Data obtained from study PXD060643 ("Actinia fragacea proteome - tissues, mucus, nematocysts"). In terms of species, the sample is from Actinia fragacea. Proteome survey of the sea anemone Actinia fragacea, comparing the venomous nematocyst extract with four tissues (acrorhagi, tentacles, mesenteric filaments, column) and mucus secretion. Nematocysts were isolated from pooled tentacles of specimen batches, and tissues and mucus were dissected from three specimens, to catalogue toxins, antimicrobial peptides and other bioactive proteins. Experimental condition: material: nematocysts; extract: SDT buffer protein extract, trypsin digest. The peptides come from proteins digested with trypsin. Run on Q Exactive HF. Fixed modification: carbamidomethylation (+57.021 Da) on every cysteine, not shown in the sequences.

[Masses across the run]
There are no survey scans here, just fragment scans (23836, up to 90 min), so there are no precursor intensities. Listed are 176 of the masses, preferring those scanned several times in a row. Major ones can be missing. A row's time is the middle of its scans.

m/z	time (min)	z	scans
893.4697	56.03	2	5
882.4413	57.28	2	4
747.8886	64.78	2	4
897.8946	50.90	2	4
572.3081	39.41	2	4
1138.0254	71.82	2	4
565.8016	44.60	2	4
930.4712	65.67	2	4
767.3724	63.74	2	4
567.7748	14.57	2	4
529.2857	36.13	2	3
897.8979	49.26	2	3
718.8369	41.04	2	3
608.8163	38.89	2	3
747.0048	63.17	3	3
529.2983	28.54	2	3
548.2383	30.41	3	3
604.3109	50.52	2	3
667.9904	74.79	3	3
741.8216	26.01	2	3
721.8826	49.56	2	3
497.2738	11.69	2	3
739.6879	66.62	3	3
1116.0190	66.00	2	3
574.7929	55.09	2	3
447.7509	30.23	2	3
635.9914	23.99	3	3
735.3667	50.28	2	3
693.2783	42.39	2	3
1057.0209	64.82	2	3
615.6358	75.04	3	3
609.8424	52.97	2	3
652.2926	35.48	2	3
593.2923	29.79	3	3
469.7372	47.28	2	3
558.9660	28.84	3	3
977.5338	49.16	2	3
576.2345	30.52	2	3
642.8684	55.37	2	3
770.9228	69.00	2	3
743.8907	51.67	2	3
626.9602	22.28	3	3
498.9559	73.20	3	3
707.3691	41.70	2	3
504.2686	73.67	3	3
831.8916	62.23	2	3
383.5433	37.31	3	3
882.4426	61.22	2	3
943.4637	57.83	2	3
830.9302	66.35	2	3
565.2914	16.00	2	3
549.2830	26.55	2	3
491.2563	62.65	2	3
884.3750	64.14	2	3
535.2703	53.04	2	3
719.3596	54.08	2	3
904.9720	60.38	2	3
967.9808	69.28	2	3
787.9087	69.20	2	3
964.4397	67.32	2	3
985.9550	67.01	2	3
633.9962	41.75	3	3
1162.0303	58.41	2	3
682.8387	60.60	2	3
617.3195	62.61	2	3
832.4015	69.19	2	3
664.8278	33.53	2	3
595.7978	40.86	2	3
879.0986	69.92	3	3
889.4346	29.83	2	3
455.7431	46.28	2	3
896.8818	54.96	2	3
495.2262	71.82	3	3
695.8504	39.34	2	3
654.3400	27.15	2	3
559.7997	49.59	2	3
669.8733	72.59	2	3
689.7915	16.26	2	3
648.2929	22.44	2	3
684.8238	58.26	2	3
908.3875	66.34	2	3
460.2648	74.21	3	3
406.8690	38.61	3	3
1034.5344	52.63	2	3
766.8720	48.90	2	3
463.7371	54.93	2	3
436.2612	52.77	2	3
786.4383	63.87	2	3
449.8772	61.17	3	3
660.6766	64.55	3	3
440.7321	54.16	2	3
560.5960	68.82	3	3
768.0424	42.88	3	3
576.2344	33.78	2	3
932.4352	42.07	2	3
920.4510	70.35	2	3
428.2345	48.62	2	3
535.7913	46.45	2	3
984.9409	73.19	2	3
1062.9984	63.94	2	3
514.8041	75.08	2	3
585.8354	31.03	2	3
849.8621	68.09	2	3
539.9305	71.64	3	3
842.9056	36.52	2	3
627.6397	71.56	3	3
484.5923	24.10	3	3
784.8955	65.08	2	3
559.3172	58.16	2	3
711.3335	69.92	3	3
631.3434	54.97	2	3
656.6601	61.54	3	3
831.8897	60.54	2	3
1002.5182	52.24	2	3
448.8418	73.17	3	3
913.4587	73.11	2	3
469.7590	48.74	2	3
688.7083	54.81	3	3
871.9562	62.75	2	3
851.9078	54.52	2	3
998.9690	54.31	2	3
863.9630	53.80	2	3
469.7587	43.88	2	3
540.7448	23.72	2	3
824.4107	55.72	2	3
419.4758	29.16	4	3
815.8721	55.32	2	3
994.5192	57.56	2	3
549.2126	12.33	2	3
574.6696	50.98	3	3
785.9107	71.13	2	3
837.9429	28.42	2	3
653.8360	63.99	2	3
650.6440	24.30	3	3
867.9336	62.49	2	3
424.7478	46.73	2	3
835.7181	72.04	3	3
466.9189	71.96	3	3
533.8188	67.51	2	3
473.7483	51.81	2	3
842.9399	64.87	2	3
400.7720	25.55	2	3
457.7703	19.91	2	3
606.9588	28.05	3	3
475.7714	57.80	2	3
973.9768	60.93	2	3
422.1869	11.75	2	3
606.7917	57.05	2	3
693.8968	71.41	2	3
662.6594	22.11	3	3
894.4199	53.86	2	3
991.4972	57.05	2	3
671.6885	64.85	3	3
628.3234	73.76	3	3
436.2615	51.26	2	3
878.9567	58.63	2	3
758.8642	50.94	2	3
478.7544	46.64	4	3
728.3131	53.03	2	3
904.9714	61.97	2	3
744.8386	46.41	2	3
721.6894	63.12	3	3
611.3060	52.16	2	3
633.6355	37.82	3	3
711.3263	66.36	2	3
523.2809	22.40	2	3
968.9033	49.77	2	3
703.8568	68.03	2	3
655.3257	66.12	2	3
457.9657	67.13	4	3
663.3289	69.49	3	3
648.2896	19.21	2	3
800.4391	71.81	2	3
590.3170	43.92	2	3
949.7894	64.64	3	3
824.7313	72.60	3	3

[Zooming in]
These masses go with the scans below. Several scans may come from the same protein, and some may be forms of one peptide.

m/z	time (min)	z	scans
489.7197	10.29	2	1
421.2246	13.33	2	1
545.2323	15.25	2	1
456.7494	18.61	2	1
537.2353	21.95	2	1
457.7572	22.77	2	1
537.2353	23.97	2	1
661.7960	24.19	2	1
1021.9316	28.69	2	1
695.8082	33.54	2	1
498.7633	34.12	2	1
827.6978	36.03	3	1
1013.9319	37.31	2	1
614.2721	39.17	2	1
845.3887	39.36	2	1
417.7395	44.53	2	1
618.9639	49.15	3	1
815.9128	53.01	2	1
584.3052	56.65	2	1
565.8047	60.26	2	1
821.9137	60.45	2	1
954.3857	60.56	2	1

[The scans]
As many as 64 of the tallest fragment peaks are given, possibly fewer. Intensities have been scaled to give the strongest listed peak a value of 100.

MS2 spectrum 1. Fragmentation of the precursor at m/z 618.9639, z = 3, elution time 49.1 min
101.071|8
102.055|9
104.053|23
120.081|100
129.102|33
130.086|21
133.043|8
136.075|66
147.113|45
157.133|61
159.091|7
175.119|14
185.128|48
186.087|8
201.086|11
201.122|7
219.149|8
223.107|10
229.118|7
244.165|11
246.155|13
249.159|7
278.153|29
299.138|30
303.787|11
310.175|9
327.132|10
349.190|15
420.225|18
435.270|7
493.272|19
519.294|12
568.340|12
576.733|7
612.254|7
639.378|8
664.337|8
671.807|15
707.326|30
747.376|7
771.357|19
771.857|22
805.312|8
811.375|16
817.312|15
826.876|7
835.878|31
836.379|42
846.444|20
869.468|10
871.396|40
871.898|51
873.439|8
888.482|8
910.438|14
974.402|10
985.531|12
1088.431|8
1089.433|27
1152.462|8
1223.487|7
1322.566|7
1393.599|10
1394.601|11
Leading candidate: LAEQAERYDEMVAAMK
Confidence in the match: 99%
Source protein: 14-3-3-like protein (LOC116304787, A0A6P8IWK4, Actinia tenebrosa)
Peak assignments:
| m/z | ion |
|---|---|
| 101.07 | imm Q |
| 102.06 | imm E |
| 104.05 | imm M |
| 129.10 | y1-H2O |
| 130.09 | y1-NH3 |
| 136.08 | imm Y |
| 147.11 | y1 |
| 157.13 | a2 |
| 185.13 | b2 |
| 201.09 | int AE |
| 278.15 | y2 |
| 349.19 | y3 |
| 420.23 | y4 |
| 519.29 | y5 |
| 671.81 | y11 2+ |
| 707.33 | y12 2+ |
| 771.36 | y13 2+ |
| 771.86 | y13 2+ 13C |
| 826.88 | y14-H2O 2+ |
| 835.88 | y14 2+ |
| 836.38 | y14 2+ 13C |
| 871.40 | y15 2+ |
| 871.90 | y15 2+ 13C |

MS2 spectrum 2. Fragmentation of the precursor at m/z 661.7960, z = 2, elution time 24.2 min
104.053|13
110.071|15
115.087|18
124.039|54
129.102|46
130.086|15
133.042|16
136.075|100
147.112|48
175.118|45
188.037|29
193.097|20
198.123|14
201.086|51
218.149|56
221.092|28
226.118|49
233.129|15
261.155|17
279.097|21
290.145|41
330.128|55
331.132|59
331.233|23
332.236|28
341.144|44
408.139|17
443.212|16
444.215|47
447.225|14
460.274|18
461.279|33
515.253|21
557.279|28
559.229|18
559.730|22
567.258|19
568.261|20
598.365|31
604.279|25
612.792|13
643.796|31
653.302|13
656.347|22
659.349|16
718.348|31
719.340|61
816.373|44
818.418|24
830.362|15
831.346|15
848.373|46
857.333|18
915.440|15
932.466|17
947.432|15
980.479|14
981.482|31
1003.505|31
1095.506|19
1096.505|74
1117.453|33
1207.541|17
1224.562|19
Leading candidate: YDEVCVGNNPR
Confidence in the match: 99%
Source protein: Nuclear pore complex protein Nup153 (LOC116302529, A0A6P8IL71, Actinia tenebrosa)
Peak assignments:
| m/z | ion |
|---|---|
| 133.04 | imm C(cam) |
| 136.08 | imm Y |
| 175.12 | y1 |
| 279.10 | b2 |
| 408.14 | b3 |
| 557.28 | y5 |
| 656.35 | y6 |
| 816.37 | y7 |
| 915.44 | y8 |

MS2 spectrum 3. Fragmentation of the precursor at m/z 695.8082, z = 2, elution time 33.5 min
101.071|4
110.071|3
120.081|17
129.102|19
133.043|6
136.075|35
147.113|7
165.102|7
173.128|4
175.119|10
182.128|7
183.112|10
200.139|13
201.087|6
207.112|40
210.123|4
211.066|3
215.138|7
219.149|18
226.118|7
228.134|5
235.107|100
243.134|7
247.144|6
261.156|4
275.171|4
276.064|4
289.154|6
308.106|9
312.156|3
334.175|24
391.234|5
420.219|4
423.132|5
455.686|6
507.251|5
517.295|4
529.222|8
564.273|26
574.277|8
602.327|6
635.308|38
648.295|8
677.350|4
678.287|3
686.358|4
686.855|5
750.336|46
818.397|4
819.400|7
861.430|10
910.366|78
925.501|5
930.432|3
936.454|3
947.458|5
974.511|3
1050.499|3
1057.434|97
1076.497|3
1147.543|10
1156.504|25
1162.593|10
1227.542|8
Leading candidate: YAVFCDAGSSGTR
Confidence in the match: 99%
Source protein: a variant or close relative of Ectonucleoside triphosphate diphosphohydrolase 1-like (LOC116307079, A0A6P8IZV8, Actinia tenebrosa)
Peak assignments:
| m/z | ion |
|---|---|
| 120.08 | imm F |
| 133.04 | imm C(cam) |
| 136.08 | imm Y |
| 175.12 | y1 |
| 207.11 | a2 |
| 219.15 | int VF-CO |
| 235.11 | b2 |
| 247.14 | int VF |
| 276.06 | int CD |
| 308.11 | int FC |
| 334.18 | b3 |
| 420.22 | y4 |
| 423.13 | int FCD |
| 455.69 | y9 2+ |
| 507.25 | y5 |
| 529.22 | y10 2+ |
| 564.27 | y6 |
| 635.31 | y7 |
| 750.34 | y8 |
| 910.37 | y9 |
| 1057.43 | y10 |
| 1156.50 | y11 |
| 1227.54 | y12 |

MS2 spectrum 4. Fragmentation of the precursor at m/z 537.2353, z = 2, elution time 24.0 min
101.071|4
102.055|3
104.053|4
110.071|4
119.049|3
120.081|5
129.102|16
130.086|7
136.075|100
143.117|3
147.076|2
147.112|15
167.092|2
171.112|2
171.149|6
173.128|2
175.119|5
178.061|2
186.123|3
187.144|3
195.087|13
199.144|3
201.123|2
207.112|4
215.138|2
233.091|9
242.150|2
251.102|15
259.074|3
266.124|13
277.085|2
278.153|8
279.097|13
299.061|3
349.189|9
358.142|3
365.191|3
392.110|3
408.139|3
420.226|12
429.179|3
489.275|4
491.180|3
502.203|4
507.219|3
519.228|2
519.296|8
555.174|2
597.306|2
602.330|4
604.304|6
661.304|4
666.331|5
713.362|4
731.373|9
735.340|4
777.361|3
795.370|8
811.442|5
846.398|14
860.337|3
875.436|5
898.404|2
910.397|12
Against scan 1, this peptide measures about 781.41 Da lighter. The peaks in common include scan 1's y1, y2, y3, y4 and y5.
Leading candidate: YDEM[Oxidation]VAAMK
Confidence in the match: 99%
Source protein: 14-3-3-like protein (LOC116304787, A0A6P8IWK4, Actinia tenebrosa)
Peak assignments:
| m/z | ion |
|---|---|
| 102.06 | imm E |
| 104.05 | imm M |
| 129.10 | y1-H2O |
| 130.09 | y1-NH3 |
| 136.08 | imm Y |
| 143.12 | int VA-CO |
| 147.11 | y1 |
| 171.11 | int VA |
| 242.15 | int VAA |
| 251.10 | a2 |
| 259.07 | int EM[Oxidation]-H2O |
| 277.09 | int EM[Oxidation] |
| 278.15 | y2 |
| 279.10 | b2 |
| 349.19 | y3 |
| 392.11 | int DEM[Oxidation] |
| 408.14 | b3 |
| 420.23 | y4 |
| 491.18 | b4-CH4SO |
| 519.30 | y5 |
| 555.17 | b4 |
| 602.33 | y6-CH4SO |
| 666.33 | y6 |
| 731.37 | y7-CH4SO |
| 777.36 | y7-H2O |
| 795.37 | y7 |
| 846.40 | y8-CH4SO |
| 910.40 | y8 |

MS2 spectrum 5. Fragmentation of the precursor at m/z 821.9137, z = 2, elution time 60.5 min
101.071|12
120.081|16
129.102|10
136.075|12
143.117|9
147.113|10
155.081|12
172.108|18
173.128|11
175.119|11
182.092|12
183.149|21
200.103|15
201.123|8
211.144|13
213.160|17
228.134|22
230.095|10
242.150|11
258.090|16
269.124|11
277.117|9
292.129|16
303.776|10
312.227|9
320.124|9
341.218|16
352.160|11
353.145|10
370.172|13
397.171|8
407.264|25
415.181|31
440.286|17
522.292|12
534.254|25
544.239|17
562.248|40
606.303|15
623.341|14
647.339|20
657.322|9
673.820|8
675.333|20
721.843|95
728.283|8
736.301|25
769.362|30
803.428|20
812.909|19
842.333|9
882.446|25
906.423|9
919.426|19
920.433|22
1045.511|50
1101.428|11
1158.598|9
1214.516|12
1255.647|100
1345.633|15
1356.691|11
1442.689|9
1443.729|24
Leading candidate: QASTPIYLYATAGMR
Confidence in the match: 98%
Source protein: Ectonucleoside triphosphate diphosphohydrolase 1-like (LOC116307079, A0A6P8IZV8, Actinia tenebrosa)
Peak assignments:
| m/z | ion |
|---|---|
| 101.07 | a1 |
| 136.08 | imm Y |
| 172.11 | a2 |
| 175.12 | y1 |
| 182.09 | b2-H2O |
| 200.10 | b2 |
| 269.12 | b3-H2O |
| 370.17 | b4-H2O |
| 606.30 | y6 |
| 769.36 | y7 |
| 812.91 | prec-H2O 2+ |
| 882.45 | y8 |
| 1045.51 | y9 |
| 1158.60 | y10 |
| 1255.65 | y11 |
| 1356.69 | y12 |
| 1443.73 | y13 |

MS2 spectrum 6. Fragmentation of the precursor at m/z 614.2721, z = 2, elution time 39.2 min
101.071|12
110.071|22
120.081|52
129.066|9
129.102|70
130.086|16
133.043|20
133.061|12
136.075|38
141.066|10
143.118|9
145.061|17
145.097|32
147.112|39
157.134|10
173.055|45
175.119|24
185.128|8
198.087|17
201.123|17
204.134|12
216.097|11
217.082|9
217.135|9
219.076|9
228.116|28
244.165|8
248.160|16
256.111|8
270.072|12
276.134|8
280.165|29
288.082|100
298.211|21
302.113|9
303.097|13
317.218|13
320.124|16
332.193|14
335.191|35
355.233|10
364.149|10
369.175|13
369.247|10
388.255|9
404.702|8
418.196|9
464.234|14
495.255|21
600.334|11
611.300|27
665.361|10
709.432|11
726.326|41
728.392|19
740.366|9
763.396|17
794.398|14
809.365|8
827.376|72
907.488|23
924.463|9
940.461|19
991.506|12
Leading candidate: DGDLTDFESTK
Confidence in the match: 99%
Source protein: GDP-L-fucose synthase (LOC116294148, A0A6P8HY65, Actinia tenebrosa)
Peak assignments:
| m/z | ion |
|---|---|
| 120.08 | imm F |
| 129.10 | y1-H2O |
| 130.09 | y1-NH3 |
| 145.06 | a2 |
| 147.11 | y1 |
| 173.06 | b2 |
| 217.08 | int TD |
| 248.16 | y2 |
| 270.07 | b3-H2O |
| 288.08 | b3 |
| 335.19 | y3 |
| 364.15 | int TDF |
| 464.23 | y4 |
| 611.30 | y5 |
| 726.33 | y6 |
| 809.37 | y7-H2O |
| 827.38 | y7 |
| 940.46 | y8 |

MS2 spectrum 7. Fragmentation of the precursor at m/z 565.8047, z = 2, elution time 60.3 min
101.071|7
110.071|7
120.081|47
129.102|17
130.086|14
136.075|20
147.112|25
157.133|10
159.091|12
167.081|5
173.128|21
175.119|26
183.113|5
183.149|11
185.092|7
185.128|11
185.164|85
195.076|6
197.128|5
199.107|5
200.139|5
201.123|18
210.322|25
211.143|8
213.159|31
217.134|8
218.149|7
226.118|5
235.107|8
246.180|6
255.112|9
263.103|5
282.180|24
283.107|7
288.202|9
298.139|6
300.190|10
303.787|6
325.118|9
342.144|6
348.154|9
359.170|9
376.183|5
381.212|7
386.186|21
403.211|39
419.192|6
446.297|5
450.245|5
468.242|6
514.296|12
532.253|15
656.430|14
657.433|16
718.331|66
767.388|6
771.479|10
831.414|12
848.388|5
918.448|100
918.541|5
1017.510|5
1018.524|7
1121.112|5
Leading candidate: LVSIWEPMR
Confidence in the match: 99%
Source protein: Vegetative incompatibility protein HET-E-1-like (LOC116296369, A0A6P8I698, Actinia tenebrosa)
Peak assignments:
| m/z | ion |
|---|---|
| 159.09 | imm W |
| 173.13 | int SI-CO |
| 175.12 | y1 |
| 183.11 | int SI-H2O |
| 185.16 | a2 |
| 201.12 | int SI |
| 213.16 | b2 |
| 282.18 | b3-H2O |
| 300.19 | b3 |
| 386.19 | y3-NH3 |
| 403.21 | y3 |
| 532.25 | y4 |
| 718.33 | y5 |
| 831.41 | y6 |
| 918.45 | y7 |
| 1017.51 | y8 |

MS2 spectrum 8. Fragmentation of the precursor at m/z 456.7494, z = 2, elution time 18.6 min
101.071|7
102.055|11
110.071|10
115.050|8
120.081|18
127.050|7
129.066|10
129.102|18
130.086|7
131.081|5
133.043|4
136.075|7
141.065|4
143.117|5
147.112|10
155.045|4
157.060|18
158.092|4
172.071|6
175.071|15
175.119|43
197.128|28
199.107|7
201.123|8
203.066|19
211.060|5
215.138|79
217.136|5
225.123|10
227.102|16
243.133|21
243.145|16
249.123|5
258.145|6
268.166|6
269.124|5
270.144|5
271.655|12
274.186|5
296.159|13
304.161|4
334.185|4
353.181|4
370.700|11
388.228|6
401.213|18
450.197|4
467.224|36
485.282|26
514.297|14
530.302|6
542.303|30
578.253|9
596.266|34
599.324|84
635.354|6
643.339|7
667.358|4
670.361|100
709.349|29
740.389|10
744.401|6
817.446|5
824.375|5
Leading candidate: ELAGGPNVR
Confidence in the match: 99%
Source protein: Uncharacterized protein LOC116299197 (LOC116299197, A0A6P8I555, Actinia tenebrosa)
Peak assignments:
| m/z | ion |
|---|---|
| 101.07 | int AG-CO |
| 102.06 | a1 |
| 115.05 | int GG |
| 129.07 | int AG |
| 158.09 | y1-NH3 |
| 175.12 | y1 |
| 215.14 | a2 |
| 225.12 | b2-H2O |
| 243.13 | b2 |
| 243.15 | y4 2+ |
| 269.12 | int GPN |
| 271.66 | y5 2+ |
| 274.19 | y2 |
| 296.16 | b3-H2O |
| 353.18 | b4-H2O |
| 388.23 | y3 |
| 485.28 | y4 |
| 542.30 | y5 |
| 599.32 | y6 |
| 670.36 | y7 |

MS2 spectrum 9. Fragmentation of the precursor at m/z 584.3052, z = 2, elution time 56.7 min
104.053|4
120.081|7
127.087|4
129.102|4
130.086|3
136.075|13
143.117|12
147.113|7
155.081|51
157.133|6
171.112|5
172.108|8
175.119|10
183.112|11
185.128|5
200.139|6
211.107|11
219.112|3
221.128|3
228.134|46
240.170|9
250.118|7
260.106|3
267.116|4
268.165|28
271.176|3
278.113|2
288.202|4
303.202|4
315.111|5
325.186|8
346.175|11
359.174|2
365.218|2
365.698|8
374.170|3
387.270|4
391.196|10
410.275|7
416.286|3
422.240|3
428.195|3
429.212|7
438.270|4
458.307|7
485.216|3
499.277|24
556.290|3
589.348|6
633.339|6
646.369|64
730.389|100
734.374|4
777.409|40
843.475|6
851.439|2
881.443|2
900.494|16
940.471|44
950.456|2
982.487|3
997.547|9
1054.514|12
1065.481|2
Leading candidate: LNYMGMAVIR
Confidence in the match: 99%
Source protein: Uncharacterized protein LOC116304369 (LOC116304369, A0A6P8IUY0, Actinia tenebrosa)
Peak assignments:
| m/z | ion |
|---|---|
| 104.05 | imm M |
| 136.08 | imm Y |
| 175.12 | y1 |
| 200.14 | a2 |
| 211.11 | b2-NH3 |
| 228.13 | b2 |
| 260.11 | int GMA |
| 271.18 | y2-NH3 |
| 288.20 | y2 |
| 359.17 | int GMAV |
| 374.17 | b3-NH3 |
| 387.27 | y3 |
| 391.20 | b3 |
| 458.31 | y4 |
| 589.35 | y5 |
| 646.37 | y6 |
| 777.41 | y7 |
| 940.47 | y8 |
| 1054.51 | y9 |

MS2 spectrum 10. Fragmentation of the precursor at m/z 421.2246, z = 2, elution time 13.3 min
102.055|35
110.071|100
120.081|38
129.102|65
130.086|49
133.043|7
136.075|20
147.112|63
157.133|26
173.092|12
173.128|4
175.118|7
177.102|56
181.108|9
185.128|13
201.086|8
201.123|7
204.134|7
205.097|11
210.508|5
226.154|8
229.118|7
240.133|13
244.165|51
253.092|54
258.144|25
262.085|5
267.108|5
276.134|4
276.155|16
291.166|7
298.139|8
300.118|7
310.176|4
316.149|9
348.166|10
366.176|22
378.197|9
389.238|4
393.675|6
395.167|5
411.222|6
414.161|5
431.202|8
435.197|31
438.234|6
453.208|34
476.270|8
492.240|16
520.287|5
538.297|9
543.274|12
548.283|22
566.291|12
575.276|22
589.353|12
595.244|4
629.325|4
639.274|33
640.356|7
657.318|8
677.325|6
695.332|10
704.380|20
Leading candidate: HDISIEK
Confidence in the match: 99%
Source protein: Uncharacterized protein LOC116299197 (LOC116299197, A0A6P8I555, Actinia tenebrosa)
Peak assignments:
| m/z | ion |
|---|---|
| 102.06 | imm E |
| 110.07 | imm H |
| 129.10 | y1-H2O |
| 130.09 | y1-NH3 |
| 147.11 | y1 |
| 173.13 | int IS-CO |
| 201.12 | int IS |
| 229.12 | int DI |
| 253.09 | b2 |
| 258.14 | y2-H2O |
| 276.16 | y2 |
| 298.14 | int DIS-H2O |
| 316.15 | int DIS |
| 366.18 | b3 |
| 389.24 | y3 |
| 435.20 | b4-H2O |
| 453.21 | b4 |
| 476.27 | y4 |
| 538.30 | a5 |
| 548.28 | b5-H2O |
| 566.29 | b5 |
| 589.35 | y5 |
| 677.33 | b6-H2O |
| 695.33 | b6 |
| 704.38 | y6 |
Likely co-fragmented peptide: GFM[Oxidation]NSSGK, charge 2, m/z 422.19; its peaks: y2 204.13, b2 205.10, y3 291.17, y4 378.20, y5 492.24, y6 639.27

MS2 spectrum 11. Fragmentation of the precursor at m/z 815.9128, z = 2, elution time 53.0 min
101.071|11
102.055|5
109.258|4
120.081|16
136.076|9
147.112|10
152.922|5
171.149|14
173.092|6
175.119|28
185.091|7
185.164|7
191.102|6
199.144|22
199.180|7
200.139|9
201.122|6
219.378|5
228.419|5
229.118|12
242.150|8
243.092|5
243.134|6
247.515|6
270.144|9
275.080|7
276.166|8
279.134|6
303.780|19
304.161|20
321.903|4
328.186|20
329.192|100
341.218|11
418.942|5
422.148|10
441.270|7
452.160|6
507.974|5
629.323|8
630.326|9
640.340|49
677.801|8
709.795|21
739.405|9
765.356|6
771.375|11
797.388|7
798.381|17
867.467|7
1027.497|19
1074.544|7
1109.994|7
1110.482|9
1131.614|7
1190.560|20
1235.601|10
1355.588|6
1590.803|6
Leading candidate: VVELYCQVPVDPGR
Confidence in the match: 90%
Source protein: Nuclear pore complex protein Nup153 (LOC116302529, A0A6P8IL71, Actinia tenebrosa)
Peak assignments:
| m/z | ion |
|---|---|
| 101.07 | imm Q |
| 102.06 | imm E |
| 136.08 | imm Y |
| 171.15 | a2 |
| 175.12 | y1 |
| 199.14 | b2 |
| 201.12 | int VE-CO |
| 229.12 | int VE |
| 243.13 | int EL |
| 328.19 | b3 |
| 329.19 | y3 |
| 441.27 | b4 |
| 452.16 | int YCQ |
| 640.34 | y6 |
| 739.41 | y7 |
| 867.47 | y8 |
| 1027.50 | y9 |
| 1190.56 | y10 |

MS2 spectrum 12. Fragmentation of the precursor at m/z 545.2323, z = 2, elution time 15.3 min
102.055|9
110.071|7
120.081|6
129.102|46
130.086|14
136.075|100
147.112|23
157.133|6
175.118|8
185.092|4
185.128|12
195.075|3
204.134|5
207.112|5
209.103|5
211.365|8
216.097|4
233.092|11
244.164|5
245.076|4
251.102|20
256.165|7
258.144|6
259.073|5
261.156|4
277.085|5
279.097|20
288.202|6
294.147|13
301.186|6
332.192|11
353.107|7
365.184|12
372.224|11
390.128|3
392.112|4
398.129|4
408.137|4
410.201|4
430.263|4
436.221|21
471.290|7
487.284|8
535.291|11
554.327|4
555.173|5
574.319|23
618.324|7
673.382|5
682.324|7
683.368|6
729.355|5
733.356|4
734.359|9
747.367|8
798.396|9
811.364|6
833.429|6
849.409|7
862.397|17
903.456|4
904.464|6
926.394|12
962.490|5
Relative to scan 4, this peptide measures about 15.99 Da heavier. Shared peaks include that scan's b2, b3, b4 and y1. Moved by the same mass: scan 4's y2 to 294.15, y3 to 365.18, y4 to 436.22, y5 to 535.29, y6 to 682.32.
Leading candidate: YDEM[Oxidation]VAAM[Oxidation]K
Confidence in the match: 99%
Source protein: 14-3-3-like protein (LOC116304787, A0A6P8IWK4, Actinia tenebrosa)
Peak assignments:
| m/z | ion |
|---|---|
| 102.06 | imm E |
| 129.10 | y1-H2O |
| 130.09 | y1-NH3 |
| 136.08 | imm Y |
| 147.11 | y1 |
| 245.08 | int DE |
| 251.10 | a2 |
| 259.07 | int EM[Oxidation]-H2O |
| 277.09 | int EM[Oxidation] |
| 279.10 | b2 |
| 294.15 | y2 |
| 301.19 | y3-CH4SO |
| 365.18 | y3 |
| 372.22 | y4-CH4SO |
| 390.13 | b3-H2O |
| 392.11 | int DEM[Oxidation] |
| 408.14 | b3 |
| 436.22 | y4 |
| 471.29 | y5-CH4SO |
| 535.29 | y5 |
| 555.17 | b4 |
| 618.32 | y6-CH4SO |
| 682.32 | y6 |
| 747.37 | y7-CH4SO |
| 811.36 | y7 |
| 862.40 | y8-CH4SO |
| 926.39 | y8 |

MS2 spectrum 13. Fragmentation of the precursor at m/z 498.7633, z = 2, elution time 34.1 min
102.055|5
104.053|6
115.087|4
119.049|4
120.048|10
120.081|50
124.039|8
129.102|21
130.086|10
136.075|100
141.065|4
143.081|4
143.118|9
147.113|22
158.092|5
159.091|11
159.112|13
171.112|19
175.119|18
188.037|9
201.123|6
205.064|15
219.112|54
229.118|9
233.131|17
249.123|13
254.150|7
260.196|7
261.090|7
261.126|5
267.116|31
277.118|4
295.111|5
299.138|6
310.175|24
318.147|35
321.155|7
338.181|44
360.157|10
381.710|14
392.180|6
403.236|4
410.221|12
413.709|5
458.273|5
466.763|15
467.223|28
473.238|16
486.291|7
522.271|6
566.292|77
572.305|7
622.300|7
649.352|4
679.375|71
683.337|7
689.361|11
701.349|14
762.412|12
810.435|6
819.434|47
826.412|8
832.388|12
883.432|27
Leading candidate: LGM[Oxidation]IVEYR
Confidence in the match: 99%
Source protein: 14-3-3-like protein (LOC116304787, A0A6P8IWK4, Actinia tenebrosa)
Peak assignments:
| m/z | ion |
|---|---|
| 102.06 | imm E |
| 104.05 | imm M |
| 136.08 | imm Y |
| 143.12 | a2 |
| 158.09 | y1-NH3 |
| 171.11 | b2 |
| 175.12 | y1 |
| 201.12 | int VE-CO |
| 205.06 | int GM[Oxidation] |
| 229.12 | int VE |
| 233.13 | int M[Oxidation]I-CO |
| 254.15 | b3-CH4SO |
| 261.13 | int M[Oxidation]I |
| 318.15 | b3 |
| 321.16 | y2-NH3 |
| 338.18 | y2 |
| 381.71 | y6-CH4SO 2+ |
| 392.18 | int VEY |
| 413.71 | y6 2+ |
| 466.76 | prec-CH4SO 2+ |
| 467.22 | y3 |
| 566.29 | y4 |
| 679.38 | y5 |
| 762.41 | y6-CH4SO |
| 819.43 | y7-CH4SO |
| 826.41 | y6 |
| 883.43 | y7 |

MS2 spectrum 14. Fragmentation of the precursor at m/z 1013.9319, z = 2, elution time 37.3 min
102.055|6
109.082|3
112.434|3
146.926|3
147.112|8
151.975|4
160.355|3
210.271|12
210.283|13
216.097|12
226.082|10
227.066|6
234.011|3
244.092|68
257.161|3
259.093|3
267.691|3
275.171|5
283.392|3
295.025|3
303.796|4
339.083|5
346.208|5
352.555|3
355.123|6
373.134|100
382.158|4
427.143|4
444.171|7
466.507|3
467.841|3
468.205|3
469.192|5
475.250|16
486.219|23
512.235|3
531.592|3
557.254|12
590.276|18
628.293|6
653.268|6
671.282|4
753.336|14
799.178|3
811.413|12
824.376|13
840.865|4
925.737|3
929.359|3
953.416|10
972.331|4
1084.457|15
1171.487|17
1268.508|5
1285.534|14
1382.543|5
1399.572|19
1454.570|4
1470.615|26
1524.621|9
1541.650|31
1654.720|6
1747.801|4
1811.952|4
Leading candidate: NEEIAANNSMEAYDEAQK
Confidence in the match: 90%
Source protein: 14-3-3-like protein (LOC116304787, A0A6P8IWK4, Actinia tenebrosa)
Peak assignments:
| m/z | ion |
|---|---|
| 102.06 | imm E |
| 147.11 | y1 |
| 216.10 | a2 |
| 226.08 | b2-H2O |
| 227.07 | b2-NH3 |
| 244.09 | b2 |
| 257.16 | y2-H2O |
| 259.09 | int EE |
| 275.17 | y2 |
| 346.21 | y3 |
| 355.12 | b3-H2O |
| 373.13 | b3 |
| 444.17 | int DEAQ |
| 468.21 | b4-H2O |
| 469.19 | b4-NH3 |
| 475.25 | y4 |
| 486.22 | b4 |
| 557.25 | b5 |
| 590.28 | y5 |
| 628.29 | b6 |
| 753.34 | y6 |
| 824.38 | y7 |
| 953.42 | y8 |
| 1084.46 | y9 |
| 1171.49 | y10 |
| 1268.51 | y11-NH3 |
| 1285.53 | y11 |
| 1382.54 | y12-NH3 |
| 1399.57 | y12 |
| 1470.62 | y13 |
| 1524.62 | y14-NH3 |
| 1541.65 | y14 |
| 1654.72 | y15 |

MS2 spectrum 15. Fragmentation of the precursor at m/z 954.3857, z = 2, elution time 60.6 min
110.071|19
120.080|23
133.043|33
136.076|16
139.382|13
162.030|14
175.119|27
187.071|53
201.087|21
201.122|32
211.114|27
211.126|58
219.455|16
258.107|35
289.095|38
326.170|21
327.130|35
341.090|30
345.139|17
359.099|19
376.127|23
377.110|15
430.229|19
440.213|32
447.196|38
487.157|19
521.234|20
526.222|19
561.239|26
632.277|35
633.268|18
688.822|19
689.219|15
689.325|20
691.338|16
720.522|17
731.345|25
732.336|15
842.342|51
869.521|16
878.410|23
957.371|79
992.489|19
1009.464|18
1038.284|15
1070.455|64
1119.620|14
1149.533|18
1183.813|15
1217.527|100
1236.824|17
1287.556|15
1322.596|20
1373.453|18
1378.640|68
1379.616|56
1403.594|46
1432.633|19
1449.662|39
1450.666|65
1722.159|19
Leading candidate: ESCQWFLDNYETCR
Confidence in the match: 99%
Source protein: GDP-L-fucose synthase (LOC116294148, A0A6P8HY65, Actinia tenebrosa)
Peak assignments:
| m/z | ion |
|---|---|
| 120.08 | imm F |
| 133.04 | imm C(cam) |
| 136.08 | imm Y |
| 175.12 | y1 |
| 359.10 | b3-H2O |
| 376.13 | int SCQ |
| 377.11 | b3 |
| 487.16 | b4-H2O |
| 842.34 | y6 |
| 957.37 | y7 |
| 1070.46 | y8 |
| 1217.53 | y9 |
| 1403.59 | y10 |
Likely co-fragmented peptide: GEASLAGDQSLFVANHQY, charge 2, m/z 953.95; its peaks: b2 187.07, b3 258.11, b4 345.14, y3 447.20, y4 561.24, y5 632.28, y6 731.35, y7 878.41, y12 1378.64

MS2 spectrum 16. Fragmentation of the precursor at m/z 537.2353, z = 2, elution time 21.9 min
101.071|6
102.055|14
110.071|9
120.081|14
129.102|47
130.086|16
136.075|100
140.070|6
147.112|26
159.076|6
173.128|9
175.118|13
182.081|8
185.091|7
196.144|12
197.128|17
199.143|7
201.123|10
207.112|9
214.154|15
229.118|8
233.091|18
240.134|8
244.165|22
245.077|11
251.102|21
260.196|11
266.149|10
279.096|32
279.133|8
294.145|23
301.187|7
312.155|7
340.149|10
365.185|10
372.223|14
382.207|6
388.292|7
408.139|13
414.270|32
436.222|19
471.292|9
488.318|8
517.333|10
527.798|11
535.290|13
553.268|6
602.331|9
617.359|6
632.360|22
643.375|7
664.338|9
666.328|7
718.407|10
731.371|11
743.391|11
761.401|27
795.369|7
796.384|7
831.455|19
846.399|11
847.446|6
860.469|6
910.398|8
Same precursor as scan 4, but 2 min earlier. A modification may sit on another residue here, which would move the fragments between the two sites. The peaks in common include scan 4's b2, b3, y1, y6, y7 and y8.
Leading candidate: YDEMVAAM[Oxidation]K
Confidence in the match: 99%
Source protein: 14-3-3-like protein (LOC116304787, A0A6P8IWK4, Actinia tenebrosa)
Peak assignments:
| m/z | ion |
|---|---|
| 102.06 | imm E |
| 129.10 | y1-H2O |
| 130.09 | y1-NH3 |
| 136.08 | imm Y |
| 147.11 | y1 |
| 251.10 | a2 |
| 279.10 | b2 |
| 294.15 | y2 |
| 301.19 | y3-CH4SO |
| 365.19 | y3 |
| 372.22 | y4-CH4SO |
| 408.14 | b3 |
| 436.22 | y4 |
| 471.29 | y5-CH4SO |
| 535.29 | y5 |
| 602.33 | y6-CH4SO |
| 666.33 | y6 |
| 731.37 | y7-CH4SO |
| 795.37 | y7 |
| 846.40 | y8-CH4SO |
| 910.40 | y8 |

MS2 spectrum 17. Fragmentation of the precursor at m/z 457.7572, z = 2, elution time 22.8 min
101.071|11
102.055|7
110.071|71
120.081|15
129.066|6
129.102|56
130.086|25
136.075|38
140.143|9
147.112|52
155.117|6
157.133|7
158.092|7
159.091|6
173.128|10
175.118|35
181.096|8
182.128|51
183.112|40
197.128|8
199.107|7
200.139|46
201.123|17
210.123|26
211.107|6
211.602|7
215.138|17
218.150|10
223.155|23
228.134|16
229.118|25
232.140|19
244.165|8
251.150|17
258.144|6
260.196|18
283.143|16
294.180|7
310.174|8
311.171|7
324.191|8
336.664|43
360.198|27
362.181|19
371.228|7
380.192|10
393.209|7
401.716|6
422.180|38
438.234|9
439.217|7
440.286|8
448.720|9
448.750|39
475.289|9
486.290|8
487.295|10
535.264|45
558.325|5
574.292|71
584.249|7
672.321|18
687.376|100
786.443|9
Leading candidate: QVLDVQGR
Confidence in the match: 99%
Source protein: Vegetative incompatibility protein HET-E-1-like (LOC116296369, A0A6P8I698, Actinia tenebrosa)
Peak assignments:
| m/z | ion |
|---|---|
| 101.07 | a1 |
| 158.09 | y1-NH3 |
| 175.12 | y1 |
| 200.14 | a2 |
| 210.12 | b2-H2O |
| 211.11 | b2-NH3 |
| 228.13 | b2 |
| 232.14 | y2 |
| 324.19 | b3-NH3 |
| 360.20 | y3 |
| 438.23 | b4-H2O |
| 439.22 | b4-NH3 |
| 448.75 | prec-H2O 2+ |
| 574.29 | y5 |
| 687.38 | y6 |
| 786.44 | y7 |

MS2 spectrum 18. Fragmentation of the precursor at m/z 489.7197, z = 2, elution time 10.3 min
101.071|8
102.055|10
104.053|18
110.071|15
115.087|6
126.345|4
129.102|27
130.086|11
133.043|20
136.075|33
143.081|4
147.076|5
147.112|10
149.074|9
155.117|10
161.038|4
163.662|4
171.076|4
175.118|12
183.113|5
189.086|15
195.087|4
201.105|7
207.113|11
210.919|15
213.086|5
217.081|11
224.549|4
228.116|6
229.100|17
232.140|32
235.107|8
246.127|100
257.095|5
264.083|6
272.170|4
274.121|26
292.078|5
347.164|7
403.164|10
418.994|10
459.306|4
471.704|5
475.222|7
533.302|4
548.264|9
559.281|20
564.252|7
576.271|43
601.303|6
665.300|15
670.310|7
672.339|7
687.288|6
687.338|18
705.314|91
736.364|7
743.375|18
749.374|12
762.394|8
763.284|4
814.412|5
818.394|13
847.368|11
Leading candidate: CLETQDGR
Confidence in the match: 99%
Source protein: Vegetative incompatibility protein HET-E-1-like (LOC116296369, A0A6P8I698, Actinia tenebrosa)
Peak assignments:
| m/z | ion |
|---|---|
| 101.07 | imm Q |
| 102.06 | imm E |
| 133.04 | a1 |
| 175.12 | y1 |
| 232.14 | y2 |
| 246.13 | a2 |
| 274.12 | b2 |
| 347.16 | y3 |
| 403.16 | b3 |
| 475.22 | y4 |
| 576.27 | y5 |
| 705.31 | y6 |
| 818.39 | y7 |

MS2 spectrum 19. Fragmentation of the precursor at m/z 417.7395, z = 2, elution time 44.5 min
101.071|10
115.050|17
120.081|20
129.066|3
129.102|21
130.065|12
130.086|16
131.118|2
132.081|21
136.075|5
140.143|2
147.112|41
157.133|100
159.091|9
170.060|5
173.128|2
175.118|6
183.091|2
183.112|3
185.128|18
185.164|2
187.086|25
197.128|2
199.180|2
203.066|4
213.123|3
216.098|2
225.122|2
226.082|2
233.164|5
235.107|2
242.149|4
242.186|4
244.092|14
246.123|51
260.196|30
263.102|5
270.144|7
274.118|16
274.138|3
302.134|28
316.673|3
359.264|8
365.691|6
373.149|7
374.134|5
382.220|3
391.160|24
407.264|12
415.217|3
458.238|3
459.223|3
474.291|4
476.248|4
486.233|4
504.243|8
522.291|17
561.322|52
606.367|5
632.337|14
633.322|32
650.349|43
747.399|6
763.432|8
Leading candidate: ALQDFIK
Confidence in the match: 99%
Source protein: Tetraspanin (LOC116305692, A0A6P8IWL4, Actinia tenebrosa)
Peak assignments:
| m/z | ion |
|---|---|
| 101.07 | imm Q |
| 120.08 | imm F |
| 129.10 | y1-H2O |
| 130.09 | y1-NH3 |
| 147.11 | y1 |
| 157.13 | a2 |
| 185.13 | b2 |
| 216.10 | int QD-CO |
| 235.11 | int DF-CO |
| 242.15 | int LQ |
| 242.19 | y2-H2O |
| 244.09 | int QD |
| 260.20 | y2 |
| 263.10 | int DF |
| 316.67 | y5-H2O 2+ |
| 382.22 | y6 2+ |
| 391.16 | int QDF |
| 407.26 | y3 |
| 504.24 | int LQDF |
| 522.29 | y4 |
| 632.34 | y5-H2O |
| 633.32 | y5-NH3 |
| 650.35 | y5 |
| 763.43 | y6 |

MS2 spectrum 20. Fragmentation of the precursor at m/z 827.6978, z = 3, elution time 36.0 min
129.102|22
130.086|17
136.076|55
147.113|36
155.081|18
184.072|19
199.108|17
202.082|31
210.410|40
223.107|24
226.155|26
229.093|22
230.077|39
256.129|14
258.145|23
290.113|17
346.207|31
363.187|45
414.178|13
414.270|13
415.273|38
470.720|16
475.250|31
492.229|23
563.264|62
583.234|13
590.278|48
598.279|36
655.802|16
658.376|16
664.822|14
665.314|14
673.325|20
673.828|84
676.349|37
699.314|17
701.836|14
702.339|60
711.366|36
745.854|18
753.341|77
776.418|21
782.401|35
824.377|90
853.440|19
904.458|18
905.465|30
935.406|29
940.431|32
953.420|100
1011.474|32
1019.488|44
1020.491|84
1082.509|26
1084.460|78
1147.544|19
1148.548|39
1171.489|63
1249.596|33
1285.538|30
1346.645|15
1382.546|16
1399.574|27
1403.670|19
Compared with scan 14, this peptide measures about 454.22 Da heavier. Recurring here: that scan's y5, y6, y7, y8, y9, y10, y11 and y12. Moved by the same mass: scan 14's b4 to 940.43 (b8 here), b5 to 1011.47 (b9 here), b6 to 1082.51 (b10 here).
Leading candidate: NDPKNEEIAANNSMEAYDEAQK
Confidence in the match: 99%
Source protein: 14-3-3-like protein (LOC116304787, A0A6P8IWK4, Actinia tenebrosa)
Peak assignments:
| m/z | ion |
|---|---|
| 129.10 | y1-H2O |
| 130.09 | y1-NH3 |
| 136.08 | imm Y |
| 147.11 | y1 |
| 202.08 | a2 |
| 226.16 | int PK |
| 229.09 | int NN |
| 230.08 | b2 |
| 258.15 | y2-NH3 |
| 346.21 | y3 |
| 414.18 | b7 2+ |
| 470.72 | b8 2+ |
| 475.25 | y4 |
| 590.28 | y5 |
| 598.28 | int PKNEE |
| 655.80 | b12 2+ |
| 699.31 | b13 2+ |
| 711.37 | int PKNEEI |
| 753.34 | y6 |
| 824.38 | y7 |
| 935.41 | y8-H2O |
| 940.43 | b8 |
| 953.42 | y8 |
| 1011.47 | b9 |
| 1082.51 | b10 |
| 1084.46 | y9 |
| 1171.49 | y10 |
| 1285.54 | y11 |
| 1382.55 | y12-NH3 |
| 1399.57 | y12 |

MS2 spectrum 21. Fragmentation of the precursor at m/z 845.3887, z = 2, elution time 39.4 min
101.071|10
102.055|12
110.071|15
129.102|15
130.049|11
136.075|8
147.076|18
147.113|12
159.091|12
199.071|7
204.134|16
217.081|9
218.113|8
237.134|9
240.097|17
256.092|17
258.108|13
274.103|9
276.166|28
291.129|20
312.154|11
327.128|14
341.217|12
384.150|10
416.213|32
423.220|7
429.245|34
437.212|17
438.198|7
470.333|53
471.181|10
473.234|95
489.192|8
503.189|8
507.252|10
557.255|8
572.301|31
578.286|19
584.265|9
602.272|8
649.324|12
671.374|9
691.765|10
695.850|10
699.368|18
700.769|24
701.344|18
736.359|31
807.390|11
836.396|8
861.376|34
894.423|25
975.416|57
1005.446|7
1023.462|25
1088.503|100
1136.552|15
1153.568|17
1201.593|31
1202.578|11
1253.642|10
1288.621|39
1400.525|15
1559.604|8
Leading candidate: GSEQSILNCEVGPDGK
Confidence in the match: 99%
Source protein: Vegetative incompatibility protein HET-E-1-like (LOC116296369, A0A6P8I698, Actinia tenebrosa)
Peak assignments:
| m/z | ion |
|---|---|
| 101.07 | imm Q |
| 102.06 | imm E |
| 129.10 | y1-H2O |
| 147.11 | y1 |
| 199.07 | int SE-H2O |
| 204.13 | y2 |
| 217.08 | int SE |
| 240.10 | int EQ-H2O |
| 256.09 | b3-H2O |
| 258.11 | int EQ |
| 274.10 | b3 |
| 327.13 | int GPDG |
| 341.22 | int ILN |
| 384.15 | b4-H2O |
| 416.21 | y4 |
| 471.18 | b5-H2O |
| 473.23 | y5 |
| 489.19 | b5 |
| 503.19 | int NCEV |
| 572.30 | y6 |
| 584.27 | b6-H2O |
| 602.27 | b6 |
| 701.34 | y7 |
| 861.38 | y8 |
| 975.42 | y9 |
| 1088.50 | y10 |
| 1201.59 | y11 |
| 1288.62 | y12 |

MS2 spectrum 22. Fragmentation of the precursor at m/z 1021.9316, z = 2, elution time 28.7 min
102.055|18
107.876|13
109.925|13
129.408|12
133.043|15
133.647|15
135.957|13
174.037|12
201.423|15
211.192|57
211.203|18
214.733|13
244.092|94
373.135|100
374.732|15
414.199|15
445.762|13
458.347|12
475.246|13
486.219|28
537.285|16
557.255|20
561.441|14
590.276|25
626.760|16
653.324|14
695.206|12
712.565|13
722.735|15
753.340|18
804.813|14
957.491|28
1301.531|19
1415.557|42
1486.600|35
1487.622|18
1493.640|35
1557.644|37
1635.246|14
Relative to scan 14, the neutral mass is about 16.00 Da heavier. Recurring here: that scan's b2, b3, b4, b5, y4, y5 and y6. Moved by the same mass: that scan's y11 to 1301.53, y13 to 1486.60, y14 to 1557.64.
Leading candidate: NEEIAANNSM[Oxidation]EAYDEAQK
Confidence in the match: 99%
Source protein: 14-3-3-like protein (LOC116304787, A0A6P8IWK4, Actinia tenebrosa)
Peak assignments:
| m/z | ion |
|---|---|
| 102.06 | imm E |
| 244.09 | b2 |
| 373.14 | b3 |
| 475.25 | y4 |
| 486.22 | b4 |
| 557.26 | b5 |
| 590.28 | y5 |
| 753.34 | y6 |
| 1301.53 | y11 |
| 1486.60 | y13 |
| 1493.64 | y14-CH4SO |
| 1557.64 | y14 |

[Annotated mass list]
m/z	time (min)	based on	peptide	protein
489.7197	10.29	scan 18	CLETQDGR	Vegetative incompatibility protein HET-E-1-like (A0A6P8I698)
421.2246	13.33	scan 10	HDISIEK	Uncharacterized protein LOC116299197 (A0A6P8I555)
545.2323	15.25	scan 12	YDEM[Oxidation]VAAM[Oxidation]K	14-3-3-like protein (A0A6P8IWK4)
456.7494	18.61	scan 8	ELAGGPNVR	Uncharacterized protein LOC116299197 (A0A6P8I555)
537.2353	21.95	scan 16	YDEMVAAM[Oxidation]K	14-3-3-like protein (A0A6P8IWK4)
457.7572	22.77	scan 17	QVLDVQGR	Vegetative incompatibility protein HET-E-1-like (A0A6P8I698)
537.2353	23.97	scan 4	YDEM[Oxidation]VAAMK	14-3-3-like protein (A0A6P8IWK4)
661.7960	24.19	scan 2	YDEVCVGNNPR	Nuclear pore complex protein Nup153 (A0A6P8IL71)
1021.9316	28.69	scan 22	NEEIAANNSM[Oxidation]EAYDEAQK	14-3-3-like protein (A0A6P8IWK4)
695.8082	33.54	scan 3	YAVFCDAGSSGTR	a variant or close relative of Ectonucleoside triphosphate diphosphohydrolase 1-like (A0A6P8IZV8)
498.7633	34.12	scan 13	LGM[Oxidation]IVEYR	14-3-3-like protein (A0A6P8IWK4)
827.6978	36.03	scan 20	NDPKNEEIAANNSMEAYDEAQK	14-3-3-like protein (A0A6P8IWK4)
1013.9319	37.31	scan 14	NEEIAANNSMEAYDEAQK	14-3-3-like protein (A0A6P8IWK4)
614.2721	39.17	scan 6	DGDLTDFESTK	GDP-L-fucose synthase (A0A6P8HY65)
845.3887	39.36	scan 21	GSEQSILNCEVGPDGK	Vegetative incompatibility protein HET-E-1-like (A0A6P8I698)
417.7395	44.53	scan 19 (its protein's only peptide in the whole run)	ALQDFIK	Tetraspanin (A0A6P8IWL4) (rests on one peptide)
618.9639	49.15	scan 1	LAEQAERYDEMVAAMK	14-3-3-like protein (A0A6P8IWK4)
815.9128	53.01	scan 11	VVELYCQVPVDPGR	Nuclear pore complex protein Nup153 (A0A6P8IL71)
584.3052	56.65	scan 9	LNYMGMAVIR	Uncharacterized protein LOC116304369 (A0A6P8IUY0)
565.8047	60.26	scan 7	LVSIWEPMR	Vegetative incompatibility protein HET-E-1-like (A0A6P8I698)
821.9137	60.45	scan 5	QASTPIYLYATAGMR	Ectonucleoside triphosphate diphosphohydrolase 1-like (A0A6P8IZV8)
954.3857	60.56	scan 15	ESCQWFLDNYETCR	GDP-L-fucose synthase (A0A6P8HY65)

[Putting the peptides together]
- Scans 1, 4, 12, 13, 14, 16, 20 and 22: 5 peptides of 14-3-3-like protein (LOC116304787, A0A6P8IWK4, Actinia tenebrosa). These scans cover residues 13-28, 80-87 and 139-160 of its 260 residues.
- Scans 2 and 11: 2 peptides of Nuclear pore complex protein Nup153 (LOC116302529, A0A6P8IL71, Actinia tenebrosa). These scans cover residues 100-113 and 444-454 of its 3972 residues.
- Scans 3 and 5: 2 peptides of Ectonucleoside triphosphate diphosphohydrolase 1-like (LOC116307079, A0A6P8IZV8, Actinia tenebrosa) or of its close relatives.
- Scans 6 and 15: 2 peptides of GDP-L-fucose synthase (LOC116294148, A0A6P8HY65, Actinia tenebrosa). These scans cover residues 43-53 and 305-318 of its 319 residues.
- Scans 7, 17, 18 and 21: 4 peptides of Vegetative incompatibility protein HET-E-1-like (LOC116296369, A0A6P8I698, Actinia tenebrosa). These scans cover residues 61-76, 231-238, 275-282 and 304-312 of its 353 residues.
- Scans 8 and 10: 2 peptides of Uncharacterized protein LOC116299197 (LOC116299197, A0A6P8I555, Actinia tenebrosa). These scans cover residues 352-360 and 462-468 of its 634 residues.